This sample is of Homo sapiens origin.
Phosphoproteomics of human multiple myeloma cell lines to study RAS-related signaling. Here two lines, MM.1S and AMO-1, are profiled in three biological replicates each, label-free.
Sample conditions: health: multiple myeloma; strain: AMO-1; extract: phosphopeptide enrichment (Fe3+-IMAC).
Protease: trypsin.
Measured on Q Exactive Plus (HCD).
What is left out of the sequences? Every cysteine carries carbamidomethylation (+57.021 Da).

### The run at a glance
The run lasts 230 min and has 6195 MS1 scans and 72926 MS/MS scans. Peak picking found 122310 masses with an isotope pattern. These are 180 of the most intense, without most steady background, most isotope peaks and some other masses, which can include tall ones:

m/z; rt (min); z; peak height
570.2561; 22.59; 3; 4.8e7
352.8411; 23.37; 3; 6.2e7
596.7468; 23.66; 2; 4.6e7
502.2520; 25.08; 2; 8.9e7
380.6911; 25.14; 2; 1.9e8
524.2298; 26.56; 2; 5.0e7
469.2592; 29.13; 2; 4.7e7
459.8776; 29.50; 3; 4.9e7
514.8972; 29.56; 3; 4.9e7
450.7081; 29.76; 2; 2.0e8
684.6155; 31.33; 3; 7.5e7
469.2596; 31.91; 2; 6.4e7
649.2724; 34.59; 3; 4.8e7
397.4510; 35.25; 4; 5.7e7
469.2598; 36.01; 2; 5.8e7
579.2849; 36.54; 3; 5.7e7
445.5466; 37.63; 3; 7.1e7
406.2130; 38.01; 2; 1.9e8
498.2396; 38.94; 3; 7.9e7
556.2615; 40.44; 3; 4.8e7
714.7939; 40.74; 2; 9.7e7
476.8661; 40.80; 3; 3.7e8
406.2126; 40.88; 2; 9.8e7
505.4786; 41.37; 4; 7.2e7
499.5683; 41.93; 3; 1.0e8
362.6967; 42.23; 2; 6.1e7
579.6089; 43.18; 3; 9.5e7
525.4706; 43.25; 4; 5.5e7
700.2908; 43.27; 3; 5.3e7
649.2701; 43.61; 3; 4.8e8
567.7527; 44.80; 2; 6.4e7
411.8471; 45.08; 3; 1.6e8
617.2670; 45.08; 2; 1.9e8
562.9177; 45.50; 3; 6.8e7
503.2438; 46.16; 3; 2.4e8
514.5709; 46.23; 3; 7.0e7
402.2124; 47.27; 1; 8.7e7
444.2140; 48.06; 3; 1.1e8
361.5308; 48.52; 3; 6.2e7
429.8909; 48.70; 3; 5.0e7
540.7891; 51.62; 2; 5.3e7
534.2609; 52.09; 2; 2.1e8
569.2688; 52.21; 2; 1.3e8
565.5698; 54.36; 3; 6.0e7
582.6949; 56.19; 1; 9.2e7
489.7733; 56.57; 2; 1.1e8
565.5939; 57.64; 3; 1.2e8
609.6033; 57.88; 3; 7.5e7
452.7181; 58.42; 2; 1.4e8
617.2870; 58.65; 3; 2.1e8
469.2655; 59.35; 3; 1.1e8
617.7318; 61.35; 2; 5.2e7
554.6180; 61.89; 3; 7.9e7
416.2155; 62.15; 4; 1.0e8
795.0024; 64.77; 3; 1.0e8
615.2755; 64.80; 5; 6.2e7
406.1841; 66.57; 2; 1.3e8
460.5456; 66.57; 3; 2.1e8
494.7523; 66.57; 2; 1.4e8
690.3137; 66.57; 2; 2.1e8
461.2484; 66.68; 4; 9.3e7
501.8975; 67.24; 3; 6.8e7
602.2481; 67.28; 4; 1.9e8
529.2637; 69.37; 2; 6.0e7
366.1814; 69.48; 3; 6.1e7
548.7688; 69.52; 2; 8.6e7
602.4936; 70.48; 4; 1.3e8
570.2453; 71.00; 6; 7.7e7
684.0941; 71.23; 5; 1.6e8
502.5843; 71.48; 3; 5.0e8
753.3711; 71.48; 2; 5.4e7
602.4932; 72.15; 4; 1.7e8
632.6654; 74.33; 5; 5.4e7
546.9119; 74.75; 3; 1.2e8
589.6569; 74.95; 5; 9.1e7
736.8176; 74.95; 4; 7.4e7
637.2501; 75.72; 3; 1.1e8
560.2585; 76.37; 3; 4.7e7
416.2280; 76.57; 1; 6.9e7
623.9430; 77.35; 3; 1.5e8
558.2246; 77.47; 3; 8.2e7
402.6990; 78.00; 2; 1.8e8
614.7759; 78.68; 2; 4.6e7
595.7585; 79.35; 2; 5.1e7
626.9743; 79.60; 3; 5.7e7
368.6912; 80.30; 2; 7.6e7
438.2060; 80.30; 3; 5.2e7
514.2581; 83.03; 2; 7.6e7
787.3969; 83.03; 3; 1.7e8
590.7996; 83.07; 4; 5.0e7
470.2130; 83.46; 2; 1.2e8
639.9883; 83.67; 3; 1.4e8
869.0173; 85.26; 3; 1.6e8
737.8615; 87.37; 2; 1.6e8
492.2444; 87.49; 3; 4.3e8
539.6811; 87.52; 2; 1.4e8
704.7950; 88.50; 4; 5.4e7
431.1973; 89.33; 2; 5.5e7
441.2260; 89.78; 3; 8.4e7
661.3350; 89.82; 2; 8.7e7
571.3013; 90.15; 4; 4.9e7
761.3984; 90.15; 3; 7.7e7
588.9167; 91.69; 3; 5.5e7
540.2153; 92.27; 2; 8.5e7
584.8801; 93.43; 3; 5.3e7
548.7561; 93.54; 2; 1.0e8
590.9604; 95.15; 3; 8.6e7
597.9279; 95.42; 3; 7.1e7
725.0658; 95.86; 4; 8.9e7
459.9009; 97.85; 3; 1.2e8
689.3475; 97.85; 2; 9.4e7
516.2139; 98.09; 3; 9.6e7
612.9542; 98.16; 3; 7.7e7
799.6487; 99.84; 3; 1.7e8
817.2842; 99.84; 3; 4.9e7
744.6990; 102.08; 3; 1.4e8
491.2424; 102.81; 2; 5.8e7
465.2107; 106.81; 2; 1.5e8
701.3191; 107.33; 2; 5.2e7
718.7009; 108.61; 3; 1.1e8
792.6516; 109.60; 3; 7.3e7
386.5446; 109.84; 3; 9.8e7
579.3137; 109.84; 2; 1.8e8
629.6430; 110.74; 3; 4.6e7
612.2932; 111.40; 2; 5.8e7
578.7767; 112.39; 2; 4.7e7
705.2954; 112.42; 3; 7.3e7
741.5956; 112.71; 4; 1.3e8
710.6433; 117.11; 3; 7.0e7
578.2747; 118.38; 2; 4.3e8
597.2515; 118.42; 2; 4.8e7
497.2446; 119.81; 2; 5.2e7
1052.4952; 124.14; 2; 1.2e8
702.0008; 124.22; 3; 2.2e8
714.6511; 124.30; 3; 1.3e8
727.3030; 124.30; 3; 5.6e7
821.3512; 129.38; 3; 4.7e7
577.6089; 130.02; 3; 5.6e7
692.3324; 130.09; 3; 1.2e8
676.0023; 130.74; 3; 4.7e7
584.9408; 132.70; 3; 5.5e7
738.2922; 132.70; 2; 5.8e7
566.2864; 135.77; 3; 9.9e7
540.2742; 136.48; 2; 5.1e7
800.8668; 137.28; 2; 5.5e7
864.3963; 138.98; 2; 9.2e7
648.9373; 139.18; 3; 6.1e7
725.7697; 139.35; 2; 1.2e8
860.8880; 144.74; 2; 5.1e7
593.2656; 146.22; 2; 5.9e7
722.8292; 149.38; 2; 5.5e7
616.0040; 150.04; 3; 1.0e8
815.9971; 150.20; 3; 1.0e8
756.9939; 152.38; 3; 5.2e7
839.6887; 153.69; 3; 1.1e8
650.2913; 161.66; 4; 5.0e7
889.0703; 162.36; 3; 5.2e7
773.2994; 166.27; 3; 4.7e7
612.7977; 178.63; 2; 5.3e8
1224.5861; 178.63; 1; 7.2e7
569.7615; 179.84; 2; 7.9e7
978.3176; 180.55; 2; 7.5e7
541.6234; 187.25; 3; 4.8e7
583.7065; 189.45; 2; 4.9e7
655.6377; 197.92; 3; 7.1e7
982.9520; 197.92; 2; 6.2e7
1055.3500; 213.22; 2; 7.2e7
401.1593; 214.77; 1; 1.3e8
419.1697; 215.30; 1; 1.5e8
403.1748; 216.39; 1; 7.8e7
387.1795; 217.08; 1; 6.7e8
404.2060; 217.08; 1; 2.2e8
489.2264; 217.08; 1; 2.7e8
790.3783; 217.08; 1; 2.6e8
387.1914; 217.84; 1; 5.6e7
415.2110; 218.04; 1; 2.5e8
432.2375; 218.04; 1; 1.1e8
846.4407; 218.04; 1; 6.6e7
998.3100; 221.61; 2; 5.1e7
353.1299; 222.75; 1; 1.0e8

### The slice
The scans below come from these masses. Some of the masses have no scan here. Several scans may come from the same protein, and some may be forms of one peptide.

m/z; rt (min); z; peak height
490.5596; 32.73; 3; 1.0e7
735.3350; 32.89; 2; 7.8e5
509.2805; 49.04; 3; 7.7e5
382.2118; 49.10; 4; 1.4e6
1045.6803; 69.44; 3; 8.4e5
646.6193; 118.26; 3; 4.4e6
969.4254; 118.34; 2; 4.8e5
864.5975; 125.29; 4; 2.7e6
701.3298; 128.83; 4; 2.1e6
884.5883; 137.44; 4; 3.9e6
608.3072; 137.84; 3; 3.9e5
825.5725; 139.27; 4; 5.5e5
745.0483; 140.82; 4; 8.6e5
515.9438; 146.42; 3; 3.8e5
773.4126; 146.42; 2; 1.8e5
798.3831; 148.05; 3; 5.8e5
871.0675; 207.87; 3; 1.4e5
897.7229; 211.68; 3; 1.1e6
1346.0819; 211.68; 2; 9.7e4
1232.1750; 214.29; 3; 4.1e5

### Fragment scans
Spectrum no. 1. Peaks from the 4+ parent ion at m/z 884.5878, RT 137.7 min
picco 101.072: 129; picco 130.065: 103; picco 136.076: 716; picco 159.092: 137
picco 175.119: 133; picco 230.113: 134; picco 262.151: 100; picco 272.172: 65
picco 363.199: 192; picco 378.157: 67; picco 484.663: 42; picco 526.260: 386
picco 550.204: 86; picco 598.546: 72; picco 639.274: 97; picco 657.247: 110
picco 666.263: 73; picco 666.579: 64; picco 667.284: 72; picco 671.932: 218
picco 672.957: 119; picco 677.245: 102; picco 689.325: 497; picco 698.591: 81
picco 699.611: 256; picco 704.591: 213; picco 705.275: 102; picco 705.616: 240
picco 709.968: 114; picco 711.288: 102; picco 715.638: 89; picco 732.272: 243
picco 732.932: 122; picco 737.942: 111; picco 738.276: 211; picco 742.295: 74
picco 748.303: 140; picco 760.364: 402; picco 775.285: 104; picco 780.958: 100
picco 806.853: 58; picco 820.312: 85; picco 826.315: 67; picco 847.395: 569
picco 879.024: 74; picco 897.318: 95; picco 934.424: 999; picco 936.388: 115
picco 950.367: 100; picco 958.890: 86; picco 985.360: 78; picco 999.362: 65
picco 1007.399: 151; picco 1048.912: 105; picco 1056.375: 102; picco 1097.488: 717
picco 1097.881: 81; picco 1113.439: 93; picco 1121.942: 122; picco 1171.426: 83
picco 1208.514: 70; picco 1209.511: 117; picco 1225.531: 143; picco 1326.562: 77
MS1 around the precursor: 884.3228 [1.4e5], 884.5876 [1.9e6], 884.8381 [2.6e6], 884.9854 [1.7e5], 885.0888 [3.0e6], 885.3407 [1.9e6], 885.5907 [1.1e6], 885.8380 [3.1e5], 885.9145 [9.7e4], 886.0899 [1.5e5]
Candidates:
- RS[+79.9663]RS[+79.9663]HS[+79.9663]DNDRPNCSWNTQYSSAYYTSR - 0.80
- anything else - 0.20
Protein: Isoform 3 of Serine/arginine-rich splicing factor 10 (SRSF10, O75494-3), if the peptide is right
Matched peaks:
y1: 175.119
y2: 262.151
y3: 363.199
y4: 526.260
y5: 689.325
y6: 760.364
y7: 847.395
y8: 934.424
y9: 1097.488
y10-NH3: 1208.514
b7-H3PO4²⁺: 484.663
b10-H3PO4²⁺: 677.245
b15-H3PO4²⁺: 999.362
b16-H3PO4²⁺: 1056.375
internal TQ: 230.113
imm Q: 101.072
imm Y: 136.076
imm W: 159.092

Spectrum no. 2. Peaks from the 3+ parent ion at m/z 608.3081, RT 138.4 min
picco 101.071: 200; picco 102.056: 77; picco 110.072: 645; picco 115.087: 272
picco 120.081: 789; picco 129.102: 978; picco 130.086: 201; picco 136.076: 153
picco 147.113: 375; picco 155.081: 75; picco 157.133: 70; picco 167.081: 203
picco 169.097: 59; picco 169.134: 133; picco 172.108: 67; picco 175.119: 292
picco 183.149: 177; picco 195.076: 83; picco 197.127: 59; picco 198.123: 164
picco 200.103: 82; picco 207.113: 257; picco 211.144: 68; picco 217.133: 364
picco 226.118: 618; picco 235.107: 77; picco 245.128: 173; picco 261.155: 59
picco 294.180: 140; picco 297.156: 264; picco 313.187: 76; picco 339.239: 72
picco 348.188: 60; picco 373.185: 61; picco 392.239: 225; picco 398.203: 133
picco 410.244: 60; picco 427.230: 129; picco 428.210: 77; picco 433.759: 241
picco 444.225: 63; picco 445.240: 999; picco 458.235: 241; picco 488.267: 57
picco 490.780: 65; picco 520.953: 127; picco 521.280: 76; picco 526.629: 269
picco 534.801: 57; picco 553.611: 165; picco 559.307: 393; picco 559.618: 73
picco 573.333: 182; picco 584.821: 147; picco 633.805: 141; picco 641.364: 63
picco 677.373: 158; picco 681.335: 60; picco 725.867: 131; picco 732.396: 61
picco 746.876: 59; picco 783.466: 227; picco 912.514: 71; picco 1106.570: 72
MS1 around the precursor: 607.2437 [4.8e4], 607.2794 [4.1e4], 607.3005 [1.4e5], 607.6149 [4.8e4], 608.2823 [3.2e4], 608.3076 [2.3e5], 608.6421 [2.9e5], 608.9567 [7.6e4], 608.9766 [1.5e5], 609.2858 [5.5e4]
Candidates:
- FPQALTSNT[+79.9663]PLKPSNK - 0.95
Protein: Inner nuclear membrane protein Man1 (LEMD3, Q9Y2U8)
Matched peaks:
y1: 147.113
y2: 261.155
y3: 348.188
y4: 445.240
y5: 573.333
y7: 783.466
y7²⁺: 392.239
y11²⁺: 633.805
y13²⁺: 725.867
b2: 245.128
b3: 373.185
b4: 444.225
y1-H2O: 129.102
y1-NH3: 130.086
y4-H2O: 427.230
y4-NH3: 428.210
y8-H3PO4²⁺: 433.759
y9-H3PO4²⁺: 490.780
y11-H3PO4²⁺: 584.821
y12-H3PO4²⁺: 641.364
b12-NH3²⁺: 681.335
a2: 217.133
internal PQA: 297.156
internal QAL: 313.187
internal PLK: 339.239
imm Q: 101.071
imm F: 120.081

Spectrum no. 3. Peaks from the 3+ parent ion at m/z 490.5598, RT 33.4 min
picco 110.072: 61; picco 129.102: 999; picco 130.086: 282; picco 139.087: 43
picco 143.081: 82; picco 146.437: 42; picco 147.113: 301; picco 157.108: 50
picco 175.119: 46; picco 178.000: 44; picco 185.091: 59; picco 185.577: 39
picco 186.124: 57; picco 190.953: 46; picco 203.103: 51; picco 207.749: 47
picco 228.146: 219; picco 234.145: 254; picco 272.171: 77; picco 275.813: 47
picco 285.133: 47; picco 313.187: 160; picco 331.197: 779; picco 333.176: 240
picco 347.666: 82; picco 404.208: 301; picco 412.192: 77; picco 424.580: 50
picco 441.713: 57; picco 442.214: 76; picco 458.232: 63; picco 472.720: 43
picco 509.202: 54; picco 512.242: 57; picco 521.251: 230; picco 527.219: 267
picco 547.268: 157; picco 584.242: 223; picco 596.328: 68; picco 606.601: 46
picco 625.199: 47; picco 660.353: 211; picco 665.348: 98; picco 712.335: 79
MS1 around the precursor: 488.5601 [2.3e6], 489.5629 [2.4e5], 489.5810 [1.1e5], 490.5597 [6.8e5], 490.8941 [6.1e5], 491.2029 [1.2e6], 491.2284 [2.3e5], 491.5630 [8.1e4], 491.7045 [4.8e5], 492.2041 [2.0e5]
Candidates:
- RAS[+79.9663]DDGKLTDPSK - 0.99
Protein: RAF proto-oncogene serine/threonine-protein kinase (RAF1, P04049)
Matched peaks:
y1: 147.113
y2: 234.145
y3: 331.197
y5: 547.268
y6: 660.353
b2: 228.146
b5: 625.199
y1-H2O: 129.102
y1-NH3: 130.086
y3-H2O: 313.187
b4-H3PO4: 412.192
b5-H3PO4: 527.219
b6-H3PO4: 584.242
b7-H3PO4: 712.335
b10-H3PO4²⁺: 521.251
internal PS: 185.091
internal GK: 186.124

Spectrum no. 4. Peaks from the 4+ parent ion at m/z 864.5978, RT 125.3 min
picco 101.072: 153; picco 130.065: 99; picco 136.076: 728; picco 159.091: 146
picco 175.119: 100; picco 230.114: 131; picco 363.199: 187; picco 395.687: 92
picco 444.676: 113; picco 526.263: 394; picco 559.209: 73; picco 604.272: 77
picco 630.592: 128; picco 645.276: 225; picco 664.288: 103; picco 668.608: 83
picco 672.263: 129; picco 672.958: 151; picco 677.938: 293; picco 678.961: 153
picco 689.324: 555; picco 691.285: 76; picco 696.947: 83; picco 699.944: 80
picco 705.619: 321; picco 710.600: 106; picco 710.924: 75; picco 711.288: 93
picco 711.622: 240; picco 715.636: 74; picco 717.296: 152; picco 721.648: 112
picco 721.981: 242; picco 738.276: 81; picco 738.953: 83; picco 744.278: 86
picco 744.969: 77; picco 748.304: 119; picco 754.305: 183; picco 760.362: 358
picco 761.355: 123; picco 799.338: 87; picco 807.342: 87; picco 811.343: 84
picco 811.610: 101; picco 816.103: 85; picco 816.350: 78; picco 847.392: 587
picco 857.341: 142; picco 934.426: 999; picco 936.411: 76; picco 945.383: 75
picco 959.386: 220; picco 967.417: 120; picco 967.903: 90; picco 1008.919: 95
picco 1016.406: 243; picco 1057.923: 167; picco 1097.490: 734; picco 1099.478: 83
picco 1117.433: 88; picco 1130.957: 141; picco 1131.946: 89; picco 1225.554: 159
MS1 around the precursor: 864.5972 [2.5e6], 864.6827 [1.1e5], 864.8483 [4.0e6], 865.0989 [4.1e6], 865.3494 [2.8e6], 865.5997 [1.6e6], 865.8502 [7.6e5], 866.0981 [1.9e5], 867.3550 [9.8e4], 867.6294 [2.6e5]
Candidates:
- RS[+79.9663]RS[+79.9663]HSDNDRPNCSWNTQYSSAYYTSR - 0.40
- RSRS[+79.9663]HS[+79.9663]DNDRPNCSWNTQYSSAYYTSR - 0.30
- RS[+79.9663]RSHS[+79.9663]DNDRPNCSWNTQYSSAYYTSR - 0.25
Protein: Isoform 3 of Serine/arginine-rich splicing factor 10 (SRSF10, O75494-3)
Matched peaks (best match):
y1: 175.119
y3: 363.199
y4: 526.263
y5: 689.324
y6: 760.362
y7: 847.392
y8: 934.426
y9: 1097.490
y10: 1225.554
b16³⁺: 710.600
b17³⁺: 744.278
y10-H2O²⁺: 604.272
b7-H3PO4²⁺: 444.676
b9-H3PO4²⁺: 559.209
b15-H3PO4²⁺: 959.386
b16-H3PO4²⁺: 1016.406
b18-H3PO4²⁺: 1130.957
internal TQ: 230.114
imm Q: 101.072
imm Y: 136.076
imm W: 159.091

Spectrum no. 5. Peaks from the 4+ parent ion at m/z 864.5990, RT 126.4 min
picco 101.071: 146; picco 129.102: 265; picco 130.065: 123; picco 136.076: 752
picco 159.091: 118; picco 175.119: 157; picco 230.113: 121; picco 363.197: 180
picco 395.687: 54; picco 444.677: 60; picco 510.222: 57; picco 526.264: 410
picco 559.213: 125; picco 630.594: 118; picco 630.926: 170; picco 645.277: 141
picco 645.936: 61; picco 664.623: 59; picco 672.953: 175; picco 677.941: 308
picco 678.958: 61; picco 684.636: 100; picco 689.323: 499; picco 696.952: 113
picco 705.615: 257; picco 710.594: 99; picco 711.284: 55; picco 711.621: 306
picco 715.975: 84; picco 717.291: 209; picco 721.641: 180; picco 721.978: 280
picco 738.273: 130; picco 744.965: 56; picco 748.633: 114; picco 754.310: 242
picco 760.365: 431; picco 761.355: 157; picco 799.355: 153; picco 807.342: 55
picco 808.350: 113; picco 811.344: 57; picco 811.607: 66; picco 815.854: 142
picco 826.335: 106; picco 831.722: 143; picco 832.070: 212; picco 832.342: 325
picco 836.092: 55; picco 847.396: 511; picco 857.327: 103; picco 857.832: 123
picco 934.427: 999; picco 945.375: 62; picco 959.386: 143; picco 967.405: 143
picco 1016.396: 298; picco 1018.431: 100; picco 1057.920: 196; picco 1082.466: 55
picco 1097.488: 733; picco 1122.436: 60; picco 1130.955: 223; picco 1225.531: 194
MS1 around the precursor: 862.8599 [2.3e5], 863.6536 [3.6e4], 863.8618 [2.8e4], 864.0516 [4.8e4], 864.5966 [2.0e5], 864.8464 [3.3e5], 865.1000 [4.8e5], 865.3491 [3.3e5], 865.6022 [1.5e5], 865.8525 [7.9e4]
Candidates:
- RS[+79.9663]RS[+79.9663]HSDNDRPNCSWNTQYSSAYYTSR - 0.40
- RSRS[+79.9663]HS[+79.9663]DNDRPNCSWNTQYSSAYYTSR - 0.30
- RS[+79.9663]RSHS[+79.9663]DNDRPNCSWNTQYSSAYYTSR - 0.25
Protein: Isoform 3 of Serine/arginine-rich splicing factor 10 (SRSF10, O75494-3)
Matched peaks (best match):
y1: 175.119
y3: 363.197
y4: 526.264
y5: 689.323
y6: 760.365
y7: 847.396
y8: 934.427
y9: 1097.488
y10: 1225.531
b16³⁺: 710.594
b7-H3PO4²⁺: 444.677
b9-H3PO4²⁺: 559.213
b15-H3PO4²⁺: 959.386
b16-H3PO4²⁺: 1016.396
b18-H3PO4²⁺: 1130.955
internal TQ: 230.113
imm Q: 101.071
imm Y: 136.076
imm W: 159.091

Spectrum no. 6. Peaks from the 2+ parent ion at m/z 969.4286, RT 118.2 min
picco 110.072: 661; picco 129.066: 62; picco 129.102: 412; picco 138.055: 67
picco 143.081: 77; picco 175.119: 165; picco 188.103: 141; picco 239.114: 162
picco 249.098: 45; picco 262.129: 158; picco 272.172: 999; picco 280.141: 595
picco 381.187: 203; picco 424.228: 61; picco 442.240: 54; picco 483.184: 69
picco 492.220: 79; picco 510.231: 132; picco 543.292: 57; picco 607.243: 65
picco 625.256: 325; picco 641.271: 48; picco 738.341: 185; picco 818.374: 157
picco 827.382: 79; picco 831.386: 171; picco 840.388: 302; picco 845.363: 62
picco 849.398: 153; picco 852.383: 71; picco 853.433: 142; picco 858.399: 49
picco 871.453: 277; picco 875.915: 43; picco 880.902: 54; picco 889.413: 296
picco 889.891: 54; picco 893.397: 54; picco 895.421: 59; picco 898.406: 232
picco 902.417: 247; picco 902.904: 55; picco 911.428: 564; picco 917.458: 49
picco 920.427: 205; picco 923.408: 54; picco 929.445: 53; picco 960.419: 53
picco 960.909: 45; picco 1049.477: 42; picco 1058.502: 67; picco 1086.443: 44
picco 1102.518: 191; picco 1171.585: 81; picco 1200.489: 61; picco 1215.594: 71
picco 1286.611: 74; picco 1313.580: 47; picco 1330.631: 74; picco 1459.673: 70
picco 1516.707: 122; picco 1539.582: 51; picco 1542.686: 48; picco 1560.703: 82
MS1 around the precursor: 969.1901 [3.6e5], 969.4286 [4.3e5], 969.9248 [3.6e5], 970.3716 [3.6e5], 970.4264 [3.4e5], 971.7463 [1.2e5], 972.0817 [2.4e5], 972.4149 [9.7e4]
Candidates:
- AAHTEDINACTLTTS[+79.9663]PR - 0.95
Protein: RAF proto-oncogene serine/threonine-protein kinase (RAF1, P04049)
Matched peaks:
y1: 175.119
y2: 272.172
y5: 641.271
y11: 1313.580
b2: 143.081
b3: 280.141
b4: 381.187
b5: 510.231
b6: 625.256
b7: 738.341
b8: 852.383
y4-H3PO4: 442.240
y5-H3PO4: 543.292
y8-H3PO4: 917.458
y12-H3PO4: 1330.631
y13-H3PO4: 1459.673
y15-H3PO4²⁺: 849.398
b3-H2O: 262.129
b5-H2O: 492.220
b6-H2O: 607.243
precursor-H3PO4²⁺: 920.427
precursor-H2O²⁺: 960.419
precursor-NH3²⁺: 960.909
internal HT: 239.114
internal HTED: 483.184
imm H: 110.072

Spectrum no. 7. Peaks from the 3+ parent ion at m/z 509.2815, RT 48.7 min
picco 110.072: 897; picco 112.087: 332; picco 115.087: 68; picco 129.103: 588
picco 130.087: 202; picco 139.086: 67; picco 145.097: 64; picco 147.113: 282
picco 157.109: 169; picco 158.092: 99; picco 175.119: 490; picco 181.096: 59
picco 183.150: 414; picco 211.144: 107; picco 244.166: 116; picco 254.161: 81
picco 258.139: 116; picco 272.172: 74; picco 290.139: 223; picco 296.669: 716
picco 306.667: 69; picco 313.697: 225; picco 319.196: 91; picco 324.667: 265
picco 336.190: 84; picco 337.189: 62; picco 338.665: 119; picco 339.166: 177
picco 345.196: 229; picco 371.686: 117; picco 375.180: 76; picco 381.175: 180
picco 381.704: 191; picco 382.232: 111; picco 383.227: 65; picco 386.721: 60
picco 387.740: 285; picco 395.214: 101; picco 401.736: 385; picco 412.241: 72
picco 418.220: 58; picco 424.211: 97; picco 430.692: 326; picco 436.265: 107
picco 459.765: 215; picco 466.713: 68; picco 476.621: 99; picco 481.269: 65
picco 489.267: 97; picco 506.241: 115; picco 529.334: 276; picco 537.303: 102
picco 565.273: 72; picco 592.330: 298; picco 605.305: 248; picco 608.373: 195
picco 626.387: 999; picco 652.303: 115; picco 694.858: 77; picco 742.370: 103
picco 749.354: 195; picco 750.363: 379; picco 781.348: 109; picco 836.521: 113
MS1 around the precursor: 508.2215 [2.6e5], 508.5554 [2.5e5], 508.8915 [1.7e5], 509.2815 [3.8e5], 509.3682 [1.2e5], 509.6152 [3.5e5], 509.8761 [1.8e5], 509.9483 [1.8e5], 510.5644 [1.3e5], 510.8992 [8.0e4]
Candidates:
- RTHS[+79.9663]KPLPPLTAK - 0.98
Protein: Inner nuclear membrane protein Man1 (LEMD3, Q9Y2U8)
Matched peaks:
y1: 147.113
y3: 319.196
y5: 529.334
y6: 626.387
y6²⁺: 313.697
y8: 836.521
b3: 395.214
y1-H2O: 129.103
y1-NH3: 130.087
y6-H2O: 608.373
b5-H3PO4: 592.330
b5-H3PO4²⁺: 296.669
b6-H3PO4²⁺: 345.196
b7-H3PO4²⁺: 401.736
precursor-H3PO4³⁺: 476.621
internal PL-CO: 183.150
internal PL: 211.144
internal PLTA: 383.227
internal S[+79.9663]KPL: 506.241
imm H: 110.072
imm R-NH3: 112.087

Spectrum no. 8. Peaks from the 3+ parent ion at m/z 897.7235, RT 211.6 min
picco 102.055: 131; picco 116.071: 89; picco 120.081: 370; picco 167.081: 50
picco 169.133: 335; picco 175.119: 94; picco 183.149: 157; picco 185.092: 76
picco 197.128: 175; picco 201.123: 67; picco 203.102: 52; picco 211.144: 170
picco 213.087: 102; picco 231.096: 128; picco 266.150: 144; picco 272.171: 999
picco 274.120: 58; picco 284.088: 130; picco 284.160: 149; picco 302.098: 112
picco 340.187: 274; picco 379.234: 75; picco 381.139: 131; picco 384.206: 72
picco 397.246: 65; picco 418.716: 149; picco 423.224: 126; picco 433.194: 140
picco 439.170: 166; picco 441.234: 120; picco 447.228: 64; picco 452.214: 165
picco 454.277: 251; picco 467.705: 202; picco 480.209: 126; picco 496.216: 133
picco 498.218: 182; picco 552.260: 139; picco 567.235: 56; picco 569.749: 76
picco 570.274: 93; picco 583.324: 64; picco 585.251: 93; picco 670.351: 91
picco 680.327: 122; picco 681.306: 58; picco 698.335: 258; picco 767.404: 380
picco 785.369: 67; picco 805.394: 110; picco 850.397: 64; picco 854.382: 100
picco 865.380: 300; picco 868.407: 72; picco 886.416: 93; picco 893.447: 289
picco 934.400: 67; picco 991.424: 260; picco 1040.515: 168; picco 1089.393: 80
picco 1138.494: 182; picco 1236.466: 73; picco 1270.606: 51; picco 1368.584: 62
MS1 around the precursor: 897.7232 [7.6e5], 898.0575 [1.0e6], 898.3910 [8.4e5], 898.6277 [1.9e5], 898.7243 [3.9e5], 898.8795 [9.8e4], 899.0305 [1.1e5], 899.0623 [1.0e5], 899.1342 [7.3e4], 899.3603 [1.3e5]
Candidates:
- EGDPVSLSTPLETEFGS[+79.9663]PSELS[+79.9663]PR - 0.99
Protein: Telomerase Cajal body protein 1 (WRAP53, Q9BUR4)
Matched peaks:
y1: 175.119
y2: 272.171
y3: 439.170
y7: 865.380
y7²⁺: 433.194
y9: 1089.393
y10: 1236.466
b3: 302.098
b5: 498.218
b6: 585.251
b7: 698.335
b8: 785.369
b9: 886.416
y4-H3PO4: 454.277
y5-H3PO4: 583.324
y6-H3PO4: 670.351
y7-H3PO4: 767.404
y7-H3PO4²⁺: 384.206
y8-H3PO4: 934.400
y8-H3PO4²⁺: 467.705
y9-H3PO4: 991.424
y9-H3PO4²⁺: 496.216
y10-H3PO4: 1138.494
y10-H3PO4²⁺: 569.749
y12-H3PO4: 1368.584
y15-H3PO4²⁺: 854.382
b3-H2O: 284.088
b4-H2O: 381.139
b5-H2O: 480.209
b6-H2O: 567.235
b7-H2O: 680.327
b9-H2O: 868.407
a1: 102.055
internal PS-H2O: 167.081
internal PV-CO: 169.133
internal PL-CO: 183.149
internal PS: 185.092
internal PV: 197.128
internal SL: 201.123
internal ET-CO: 203.102
internal PL: 211.144
internal DP: 213.087
internal ET: 231.096
internal PVS-H2O: 266.150
internal PVS: 284.160
internal PLE: 340.187
internal PVSL: 397.246
internal TPLE: 441.234
internal PLETE: 570.274
imm F: 120.081

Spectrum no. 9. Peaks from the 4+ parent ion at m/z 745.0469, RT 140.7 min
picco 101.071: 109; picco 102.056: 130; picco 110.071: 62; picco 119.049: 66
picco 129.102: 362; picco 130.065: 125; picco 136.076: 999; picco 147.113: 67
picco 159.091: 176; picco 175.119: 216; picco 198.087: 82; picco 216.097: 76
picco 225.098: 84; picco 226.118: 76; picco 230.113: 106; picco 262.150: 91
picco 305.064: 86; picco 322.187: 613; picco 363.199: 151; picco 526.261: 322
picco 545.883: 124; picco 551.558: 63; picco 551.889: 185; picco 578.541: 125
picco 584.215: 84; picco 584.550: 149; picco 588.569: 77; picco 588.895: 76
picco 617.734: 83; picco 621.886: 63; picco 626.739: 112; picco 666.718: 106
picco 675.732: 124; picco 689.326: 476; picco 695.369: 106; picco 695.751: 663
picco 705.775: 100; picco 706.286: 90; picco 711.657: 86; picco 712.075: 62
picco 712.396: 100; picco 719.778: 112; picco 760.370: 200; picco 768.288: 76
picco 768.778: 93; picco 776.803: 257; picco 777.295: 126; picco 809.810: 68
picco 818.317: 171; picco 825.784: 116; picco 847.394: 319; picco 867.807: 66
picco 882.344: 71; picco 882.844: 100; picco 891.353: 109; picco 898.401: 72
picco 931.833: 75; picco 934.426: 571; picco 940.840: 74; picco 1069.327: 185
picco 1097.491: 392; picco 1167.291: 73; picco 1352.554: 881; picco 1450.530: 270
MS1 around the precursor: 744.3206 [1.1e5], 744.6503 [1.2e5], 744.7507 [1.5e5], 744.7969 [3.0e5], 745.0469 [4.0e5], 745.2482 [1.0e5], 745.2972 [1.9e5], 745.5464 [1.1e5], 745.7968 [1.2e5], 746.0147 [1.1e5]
Candidates:
- S[+79.9663]HSDNDRPNCSWNTQYSSAYYTSR selected as M+1 - 0.60
- SHS[+79.9663]DNDRPNCSWNTQYSSAYYTSR selected as M+1 - 0.35
Protein: Isoform 3 of Serine/arginine-rich splicing factor 10 (SRSF10, O75494-3)
Matched peaks (best match):
y1: 175.119
y2: 262.150
y3: 363.199
y4: 526.261
y5: 689.326
y6: 760.370
y7: 847.394
y8: 934.426
y9: 1097.491
b2: 305.064
b11²⁺: 675.732
b12²⁺: 768.778
b13²⁺: 825.784
b14³⁺: 584.550
b11-H3PO4²⁺: 626.739
b11-H2O²⁺: 666.718
b12-H3PO4²⁺: 719.778
b13-H3PO4²⁺: 776.803
b14-NH3²⁺: 867.807
b15-NH3²⁺: 931.833
b23-H3PO4²⁺: 1352.554
internal NT-H2O: 198.087
internal NT: 216.097
internal HS: 225.098
internal TQ: 230.113
imm Q: 101.071
imm H: 110.071
imm Y: 136.076
imm W: 159.091

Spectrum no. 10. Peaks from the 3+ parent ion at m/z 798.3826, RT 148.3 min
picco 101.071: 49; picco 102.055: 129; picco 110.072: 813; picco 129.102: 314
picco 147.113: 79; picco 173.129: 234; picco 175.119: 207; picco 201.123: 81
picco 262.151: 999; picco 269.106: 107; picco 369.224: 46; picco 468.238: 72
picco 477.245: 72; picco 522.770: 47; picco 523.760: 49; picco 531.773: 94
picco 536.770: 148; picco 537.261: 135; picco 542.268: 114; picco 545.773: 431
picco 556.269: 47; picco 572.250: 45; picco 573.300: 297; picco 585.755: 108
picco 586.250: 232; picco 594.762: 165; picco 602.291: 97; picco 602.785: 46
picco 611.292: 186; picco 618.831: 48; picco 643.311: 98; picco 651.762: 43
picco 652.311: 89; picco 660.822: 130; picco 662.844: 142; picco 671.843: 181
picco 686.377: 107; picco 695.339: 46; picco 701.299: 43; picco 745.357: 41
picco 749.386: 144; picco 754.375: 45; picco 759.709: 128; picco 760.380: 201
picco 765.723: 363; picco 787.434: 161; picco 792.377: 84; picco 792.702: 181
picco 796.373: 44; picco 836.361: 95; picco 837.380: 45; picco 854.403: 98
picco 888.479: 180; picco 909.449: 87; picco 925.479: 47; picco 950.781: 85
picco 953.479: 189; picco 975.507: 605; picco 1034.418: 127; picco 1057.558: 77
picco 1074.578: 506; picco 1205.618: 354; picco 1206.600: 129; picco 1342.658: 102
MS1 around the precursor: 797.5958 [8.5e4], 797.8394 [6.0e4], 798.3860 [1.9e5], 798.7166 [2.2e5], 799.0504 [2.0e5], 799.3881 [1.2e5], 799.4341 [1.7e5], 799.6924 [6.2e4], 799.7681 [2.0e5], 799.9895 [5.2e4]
Candidates:
- QRSTST[+79.9663]PNVHMVSTTLPVDSR - 0.40
- QRSTS[+79.9663]TPNVHMVSTTLPVDSR - 0.30
- QRS[+79.9663]TSTPNVHMVSTTLPVDSR - 0.15
- QRST[+79.9663]STPNVHMVSTTLPVDSR - 0.10
Protein: RAF proto-oncogene serine/threonine-protein kinase (RAF1, P04049)
Matched peaks (best match):
y1: 175.119
y2: 262.151
y5: 573.300
y6: 686.377
y7: 787.434
y8: 888.479
y9: 975.507
y10: 1074.578
y11: 1205.618
y12²⁺: 671.843
b10²⁺: 594.762
y5-NH3: 556.269
y10-NH3: 1057.558
y12-H2O²⁺: 662.844
b5-H2O: 542.268
b6-H3PO4: 643.311
b8-H3PO4: 854.403
b9-H3PO4: 953.479
b9-H3PO4²⁺: 477.245
b10-H3PO4²⁺: 545.773
b10-H2O²⁺: 585.755
b10-NH3²⁺: 586.250
b11-H3PO4²⁺: 611.292
b11-NH3²⁺: 651.762
b12-H3PO4²⁺: 660.822
b12-NH3²⁺: 701.299
a1: 101.071
precursor-H3PO4³⁺: 765.723
precursor-H2O³⁺: 792.377
precursor-NH3³⁺: 792.702
internal HM: 269.106
imm H: 110.072

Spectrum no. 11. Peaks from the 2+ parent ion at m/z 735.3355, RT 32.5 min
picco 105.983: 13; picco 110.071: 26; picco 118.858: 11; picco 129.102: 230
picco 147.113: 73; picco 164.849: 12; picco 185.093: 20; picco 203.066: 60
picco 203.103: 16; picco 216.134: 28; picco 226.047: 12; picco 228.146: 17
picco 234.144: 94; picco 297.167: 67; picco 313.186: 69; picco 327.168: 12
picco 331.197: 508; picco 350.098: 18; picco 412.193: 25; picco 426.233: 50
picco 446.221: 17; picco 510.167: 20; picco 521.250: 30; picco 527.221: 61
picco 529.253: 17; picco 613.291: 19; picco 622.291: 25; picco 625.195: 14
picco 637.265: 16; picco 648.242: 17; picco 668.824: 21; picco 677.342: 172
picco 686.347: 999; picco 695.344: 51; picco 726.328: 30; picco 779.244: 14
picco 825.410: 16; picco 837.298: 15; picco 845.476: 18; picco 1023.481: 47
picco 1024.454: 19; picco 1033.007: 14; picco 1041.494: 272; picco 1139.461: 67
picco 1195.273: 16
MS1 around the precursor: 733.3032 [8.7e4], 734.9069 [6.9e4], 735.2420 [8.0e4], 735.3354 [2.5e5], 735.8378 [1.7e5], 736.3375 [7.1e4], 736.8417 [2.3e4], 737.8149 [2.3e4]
The same neutral mass as scan 3, in a different charge state. Shared peaks include scan 3's b2, b5, y1, y2 and y3.
Candidates:
- RAS[+79.9663]DDGKLTDPSK - 0.99
Protein: RAF proto-oncogene serine/threonine-protein kinase (RAF1, P04049)
Matched peaks:
y1: 147.113
y2: 234.144
y3: 331.197
y4: 446.221
y8: 845.476
b2: 228.146
b4: 510.167
b5: 625.195
b9: 1024.454
b10: 1139.461
y1-H2O: 129.102
y2-H2O: 216.134
y3-H2O: 313.186
y5-H2O: 529.253
b3-H3PO4: 297.167
b4-H3PO4: 412.193
b5-H3PO4: 527.221
b8-H3PO4: 825.410
b10-H3PO4: 1041.494
b10-H3PO4²⁺: 521.250
b12-H3PO4²⁺: 613.291
precursor-H3PO4²⁺: 686.347
precursor-H2O²⁺: 726.328
internal PS: 185.093

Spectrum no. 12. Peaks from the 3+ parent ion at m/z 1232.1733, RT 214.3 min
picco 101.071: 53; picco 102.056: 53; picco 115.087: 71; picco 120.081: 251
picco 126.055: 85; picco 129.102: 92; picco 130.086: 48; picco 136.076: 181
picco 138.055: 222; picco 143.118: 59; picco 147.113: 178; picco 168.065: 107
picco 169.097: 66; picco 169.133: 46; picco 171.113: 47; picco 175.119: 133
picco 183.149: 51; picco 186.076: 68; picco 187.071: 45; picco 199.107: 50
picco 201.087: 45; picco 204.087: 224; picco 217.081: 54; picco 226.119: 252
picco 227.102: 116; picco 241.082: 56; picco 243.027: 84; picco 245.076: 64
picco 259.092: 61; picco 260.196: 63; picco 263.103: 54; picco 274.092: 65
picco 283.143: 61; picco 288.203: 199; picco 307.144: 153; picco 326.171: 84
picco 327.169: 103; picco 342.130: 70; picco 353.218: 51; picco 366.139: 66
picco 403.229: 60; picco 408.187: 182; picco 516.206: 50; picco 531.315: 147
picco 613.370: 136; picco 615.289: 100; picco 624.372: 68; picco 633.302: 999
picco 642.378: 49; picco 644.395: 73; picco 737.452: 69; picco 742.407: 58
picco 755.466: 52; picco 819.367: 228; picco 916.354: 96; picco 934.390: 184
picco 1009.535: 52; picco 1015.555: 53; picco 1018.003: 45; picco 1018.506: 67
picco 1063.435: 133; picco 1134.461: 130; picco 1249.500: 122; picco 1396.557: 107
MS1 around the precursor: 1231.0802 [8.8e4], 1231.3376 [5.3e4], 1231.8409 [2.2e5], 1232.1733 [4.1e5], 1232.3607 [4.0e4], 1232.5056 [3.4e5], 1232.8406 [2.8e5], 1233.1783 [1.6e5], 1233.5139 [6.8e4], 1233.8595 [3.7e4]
Candidates:
- GLLGTSLLLDTVES[+79.9663]ES[+79.9663]DDEYFDAEDGEPQTCK selected as M+1 - 0.25
- GLLGTSLLLDT[+79.9663]VES[+79.9663]ESDDEYFDAEDGEPQTCK selected as M+1 - 0.20
- GLLGTSLLLDT[+79.9663]VESES[+79.9663]DDEYFDAEDGEPQTCK selected as M+1 - 0.20
- GLLGTSLLLDTVES[+79.9663]ESDDEY[+79.9663]FDAEDGEPQTCK selected as M+1 - 0.10
- anything else - 0.25
Protein: Intermembrane lipid transfer protein VPS13C (VPS13C, Q709C8), if the peptide is right
Matched peaks (best match):
y1: 147.113
y2: 307.144
y3: 408.187
y5: 633.302
y7: 819.367
y8: 934.390
y9: 1063.435
y10: 1134.461
y11: 1249.500
y12: 1396.557
b2: 171.113
b7: 642.378
b8: 755.466
y1-H2O: 129.102
y1-NH3: 130.086
y5-H2O: 615.289
b7-H2O: 624.372
b8-H2O: 737.452
a2: 143.118
internal DA: 187.071
internal EP-CO: 199.107
internal AE: 201.087
internal DT: 217.081
internal PQ: 226.119
internal EP: 227.102
internal DE: 245.076
internal FD: 263.103
imm Q: 101.071
imm E: 102.056
imm F: 120.081
imm Y: 136.076

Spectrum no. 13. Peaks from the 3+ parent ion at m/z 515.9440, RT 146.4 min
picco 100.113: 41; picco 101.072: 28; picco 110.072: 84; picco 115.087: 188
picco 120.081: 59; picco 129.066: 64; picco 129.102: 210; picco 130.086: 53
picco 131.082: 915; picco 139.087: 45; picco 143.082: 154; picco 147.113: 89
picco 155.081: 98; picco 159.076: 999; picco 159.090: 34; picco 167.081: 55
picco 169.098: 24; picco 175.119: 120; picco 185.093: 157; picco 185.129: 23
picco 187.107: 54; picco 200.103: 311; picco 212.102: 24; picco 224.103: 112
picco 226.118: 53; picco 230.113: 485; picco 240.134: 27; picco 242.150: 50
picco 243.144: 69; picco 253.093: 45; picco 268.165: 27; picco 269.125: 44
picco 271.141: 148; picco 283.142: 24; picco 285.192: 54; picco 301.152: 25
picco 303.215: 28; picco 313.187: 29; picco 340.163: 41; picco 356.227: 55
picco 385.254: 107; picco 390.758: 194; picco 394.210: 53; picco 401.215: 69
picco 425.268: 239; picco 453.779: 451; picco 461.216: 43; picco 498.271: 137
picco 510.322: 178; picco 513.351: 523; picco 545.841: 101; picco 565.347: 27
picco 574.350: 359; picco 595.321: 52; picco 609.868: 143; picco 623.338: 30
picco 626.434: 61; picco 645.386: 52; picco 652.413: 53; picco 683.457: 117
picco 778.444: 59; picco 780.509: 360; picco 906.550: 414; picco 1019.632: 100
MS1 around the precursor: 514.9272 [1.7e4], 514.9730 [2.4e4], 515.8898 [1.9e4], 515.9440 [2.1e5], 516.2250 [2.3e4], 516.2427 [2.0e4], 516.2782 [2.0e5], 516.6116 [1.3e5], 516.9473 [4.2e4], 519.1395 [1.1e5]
Candidates:
- SAAAGALGS[+79.9663]PGLPLRK - 0.99
Protein: Liprin-alpha-3 (PPFIA3, O75145)
Matched peaks:
y1: 147.113
y2: 303.215
y4: 513.351
y5: 626.434
y6: 683.457
y7: 780.509
y7²⁺: 390.758
y12²⁺: 623.338
b2: 159.076
b3: 230.113
b4: 301.152
y1-H2O: 129.102
y1-NH3: 130.086
y8-H3PO4²⁺: 425.268
y9-H3PO4: 906.550
y9-H3PO4²⁺: 453.779
y10-H3PO4: 1019.632
y10-H3PO4²⁺: 510.322
y11-H3PO4²⁺: 545.841
y12-H3PO4²⁺: 574.350
y13-H3PO4²⁺: 609.868
y14-H3PO4²⁺: 645.386
b3-H2O: 212.102
b4-H2O: 283.142
b5-H2O: 340.163
a2: 131.082
internal AG-CO: 101.072
internal AA-CO: 115.087
internal AG: 129.066
internal AA: 143.082
internal PG: 155.081
internal AL: 185.129
internal AAG: 200.103
internal GAL: 242.150
internal PGL: 268.165
internal AAAG: 271.141
internal AGAL: 313.187

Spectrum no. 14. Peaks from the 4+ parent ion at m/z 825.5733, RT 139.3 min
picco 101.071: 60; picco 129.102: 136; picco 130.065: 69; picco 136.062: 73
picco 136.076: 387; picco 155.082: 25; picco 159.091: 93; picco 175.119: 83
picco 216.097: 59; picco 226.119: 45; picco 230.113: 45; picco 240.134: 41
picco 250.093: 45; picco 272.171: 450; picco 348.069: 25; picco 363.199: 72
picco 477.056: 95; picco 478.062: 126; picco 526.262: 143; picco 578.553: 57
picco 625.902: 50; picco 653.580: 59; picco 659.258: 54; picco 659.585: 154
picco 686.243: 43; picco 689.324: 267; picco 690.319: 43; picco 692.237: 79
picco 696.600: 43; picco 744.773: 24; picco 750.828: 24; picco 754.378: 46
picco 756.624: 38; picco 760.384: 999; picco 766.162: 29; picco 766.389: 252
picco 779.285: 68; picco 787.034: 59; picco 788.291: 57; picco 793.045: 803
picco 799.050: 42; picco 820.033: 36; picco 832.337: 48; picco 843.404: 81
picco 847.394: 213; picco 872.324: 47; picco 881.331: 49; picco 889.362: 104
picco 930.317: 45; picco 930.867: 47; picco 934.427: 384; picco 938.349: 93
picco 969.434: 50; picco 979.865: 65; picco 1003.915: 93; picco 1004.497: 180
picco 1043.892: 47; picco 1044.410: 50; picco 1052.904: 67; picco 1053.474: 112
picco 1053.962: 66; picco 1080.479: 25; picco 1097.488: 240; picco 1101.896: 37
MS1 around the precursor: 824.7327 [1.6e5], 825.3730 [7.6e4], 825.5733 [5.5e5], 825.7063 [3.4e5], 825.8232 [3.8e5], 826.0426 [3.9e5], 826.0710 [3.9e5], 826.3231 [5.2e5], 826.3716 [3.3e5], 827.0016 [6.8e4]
Candidates:
- S[+79.9663]RS[+79.9663]HSDNDRPNCSWNTQYSSAYYTSR - 0.35
- SRS[+79.9663]HS[+79.9663]DNDRPNCSWNTQYSSAYYTSR - 0.25
- S[+79.9663]RSHS[+79.9663]DNDRPNCSWNTQYSSAYYTSR - 0.25
- anything else - 0.15
Protein: Isoform 3 of Serine/arginine-rich splicing factor 10 (SRSF10, O75494-3)
Matched peaks (best match):
y1: 175.119
y3: 363.199
y4: 526.262
y5: 689.324
y7: 847.394
y8: 934.427
y9: 1097.488
b14²⁺: 930.317
b17²⁺: 1101.896
b12-H3PO4²⁺: 744.773
b13-H3PO4²⁺: 788.291
b14-H3PO4²⁺: 881.331
b15-H3PO4²⁺: 938.349
b17-H3PO4²⁺: 1052.904
imm Q: 101.071
imm Y: 136.076
imm W: 159.091

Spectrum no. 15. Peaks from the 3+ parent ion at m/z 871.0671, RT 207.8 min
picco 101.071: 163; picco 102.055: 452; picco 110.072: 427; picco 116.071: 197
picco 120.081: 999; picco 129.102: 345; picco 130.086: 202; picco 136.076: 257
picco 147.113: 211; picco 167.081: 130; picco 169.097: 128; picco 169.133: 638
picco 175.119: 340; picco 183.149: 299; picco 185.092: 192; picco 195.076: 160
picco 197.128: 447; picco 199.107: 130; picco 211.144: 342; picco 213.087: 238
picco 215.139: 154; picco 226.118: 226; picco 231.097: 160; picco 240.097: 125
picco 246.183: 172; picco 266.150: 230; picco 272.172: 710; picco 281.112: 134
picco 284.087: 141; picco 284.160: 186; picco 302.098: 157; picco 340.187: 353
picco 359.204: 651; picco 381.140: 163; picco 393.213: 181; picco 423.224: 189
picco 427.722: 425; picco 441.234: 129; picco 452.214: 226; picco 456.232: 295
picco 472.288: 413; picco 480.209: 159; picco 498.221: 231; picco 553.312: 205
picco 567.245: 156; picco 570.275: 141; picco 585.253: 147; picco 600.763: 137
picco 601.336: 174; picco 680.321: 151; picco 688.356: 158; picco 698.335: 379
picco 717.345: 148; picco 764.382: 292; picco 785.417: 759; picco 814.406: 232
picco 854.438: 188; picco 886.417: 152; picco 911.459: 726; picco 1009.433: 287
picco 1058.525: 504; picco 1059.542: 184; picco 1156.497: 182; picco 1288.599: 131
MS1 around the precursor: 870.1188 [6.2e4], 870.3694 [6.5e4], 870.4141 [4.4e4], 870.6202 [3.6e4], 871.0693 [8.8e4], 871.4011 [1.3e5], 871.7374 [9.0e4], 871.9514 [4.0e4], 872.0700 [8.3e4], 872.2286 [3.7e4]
Compared with scan 8, this peptide measures about 79.97 Da lighter. Recurring here: scan 8's b3, b5, b6, b7, b9, y1 and y2. Shifted by that mass, divided by the ion's charge: that scan's y3 to 359.204, y7 to 785.417, y7²⁺ to 393.213, y9 to 1009.433, y10 to 1156.497.
Candidates:
- EGDPVSLSTPLETEFGS[+79.9663]PSELSPR - 0.99
Protein: Telomerase Cajal body protein 1 (WRAP53, Q9BUR4)
Matched peaks:
y1: 175.119
y2: 272.172
y3: 359.204
y4: 472.288
y5: 601.336
y6: 688.356
y7: 785.417
y7²⁺: 393.213
y9: 1009.433
y10: 1156.497
b3: 302.098
b5: 498.221
b6: 585.253
b7: 698.335
b9: 886.417
y8-H3PO4: 854.438
y8-H3PO4²⁺: 427.722
y9-H3PO4: 911.459
y9-H3PO4²⁺: 456.232
y10-H3PO4: 1058.525
y15-H3PO4²⁺: 814.406
b3-H2O: 284.087
b4-H2O: 381.140
b5-H2O: 480.209
b6-H2O: 567.245
b7-H2O: 680.321
a1: 102.055
internal PS-H2O: 167.081
internal PV-CO: 169.133
internal PL-CO: 183.149
internal PS: 185.092
internal PV: 197.128
internal TP: 199.107
internal PL: 211.144
internal DP: 213.087
internal ET: 231.097
internal PVS-H2O: 266.150
internal PVS: 284.160
internal PLE: 340.187
internal TPLE: 441.234
internal PLETE: 570.275
internal PLETEF: 717.345
imm F: 120.081

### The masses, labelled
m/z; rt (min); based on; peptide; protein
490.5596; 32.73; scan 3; RAS[+79.9663]DDGKLTDPSK; RAF1
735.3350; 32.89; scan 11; RAS[+79.9663]DDGKLTDPSK; RAF1
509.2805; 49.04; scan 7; RTHS[+79.9663]KPLPPLTAK; LEMD3
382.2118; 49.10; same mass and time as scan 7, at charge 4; RTHS[+79.9663]KPLPPLTAK; LEMD3
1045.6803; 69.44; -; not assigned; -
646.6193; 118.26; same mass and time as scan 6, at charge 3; AAHTEDINACTLTTS[+79.9663]PR; RAF1
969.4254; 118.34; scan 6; AAHTEDINACTLTTS[+79.9663]PR; RAF1
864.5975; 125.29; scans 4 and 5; RS[+79.9663]RS[+79.9663]HSDNDRPNCSWNTQYSSAYYTSR (site uncertain); SRSF10
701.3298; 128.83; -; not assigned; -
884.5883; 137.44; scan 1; RS[+79.9663]RS[+79.9663]HS[+79.9663]DNDRPNCSWNTQYSSAYYTSR (uncertain); SRSF10, if the peptide is right
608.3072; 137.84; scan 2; FPQALTSNT[+79.9663]PLKPSNK; LEMD3
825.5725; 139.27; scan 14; S[+79.9663]RS[+79.9663]HSDNDRPNCSWNTQYSSAYYTSR (site uncertain); SRSF10
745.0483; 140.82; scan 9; S[+79.9663]HSDNDRPNCSWNTQYSSAYYTSR selected as M+1 (site uncertain); SRSF10
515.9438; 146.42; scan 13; SAAAGALGS[+79.9663]PGLPLRK; PPFIA3
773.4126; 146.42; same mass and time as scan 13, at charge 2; SAAAGALGS[+79.9663]PGLPLRK; PPFIA3
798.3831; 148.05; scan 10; QRSTST[+79.9663]PNVHMVSTTLPVDSR (site uncertain); RAF1
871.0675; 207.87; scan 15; EGDPVSLSTPLETEFGS[+79.9663]PSELSPR; WRAP53
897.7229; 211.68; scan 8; EGDPVSLSTPLETEFGS[+79.9663]PSELS[+79.9663]PR; WRAP53
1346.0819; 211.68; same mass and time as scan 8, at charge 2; EGDPVSLSTPLETEFGS[+79.9663]PSELS[+79.9663]PR; WRAP53
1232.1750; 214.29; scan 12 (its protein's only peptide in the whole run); GLLGTSLLLDTVES[+79.9663]ES[+79.9663]DDEYFDAEDGEPQTCK selected as M+1 (only a guess); VPS13C, if the peptide is right (rests on one peptide)

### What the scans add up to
- Scans 2 and 7: 2 peptides of Inner nuclear membrane protein Man1 (LEMD3, Q9Y2U8). These scans cover residues 288-300 and 875-890 of its 911 residues.
- Scans 3, 6, 10 and 11: 3 peptides of RAF proto-oncogene serine/threonine-protein kinase (RAF1, P04049). These scans cover residues 41-53, 255-275 and 628-644 of its 648 residues.
- Scans 4, 5, 9 and 14: 3 peptides of Isoform 3 of Serine/arginine-rich splicing factor 10 (SRSF10, O75494-3). These scans cover residues 155-181 of its 183 residues. Scan 1 may belong here too.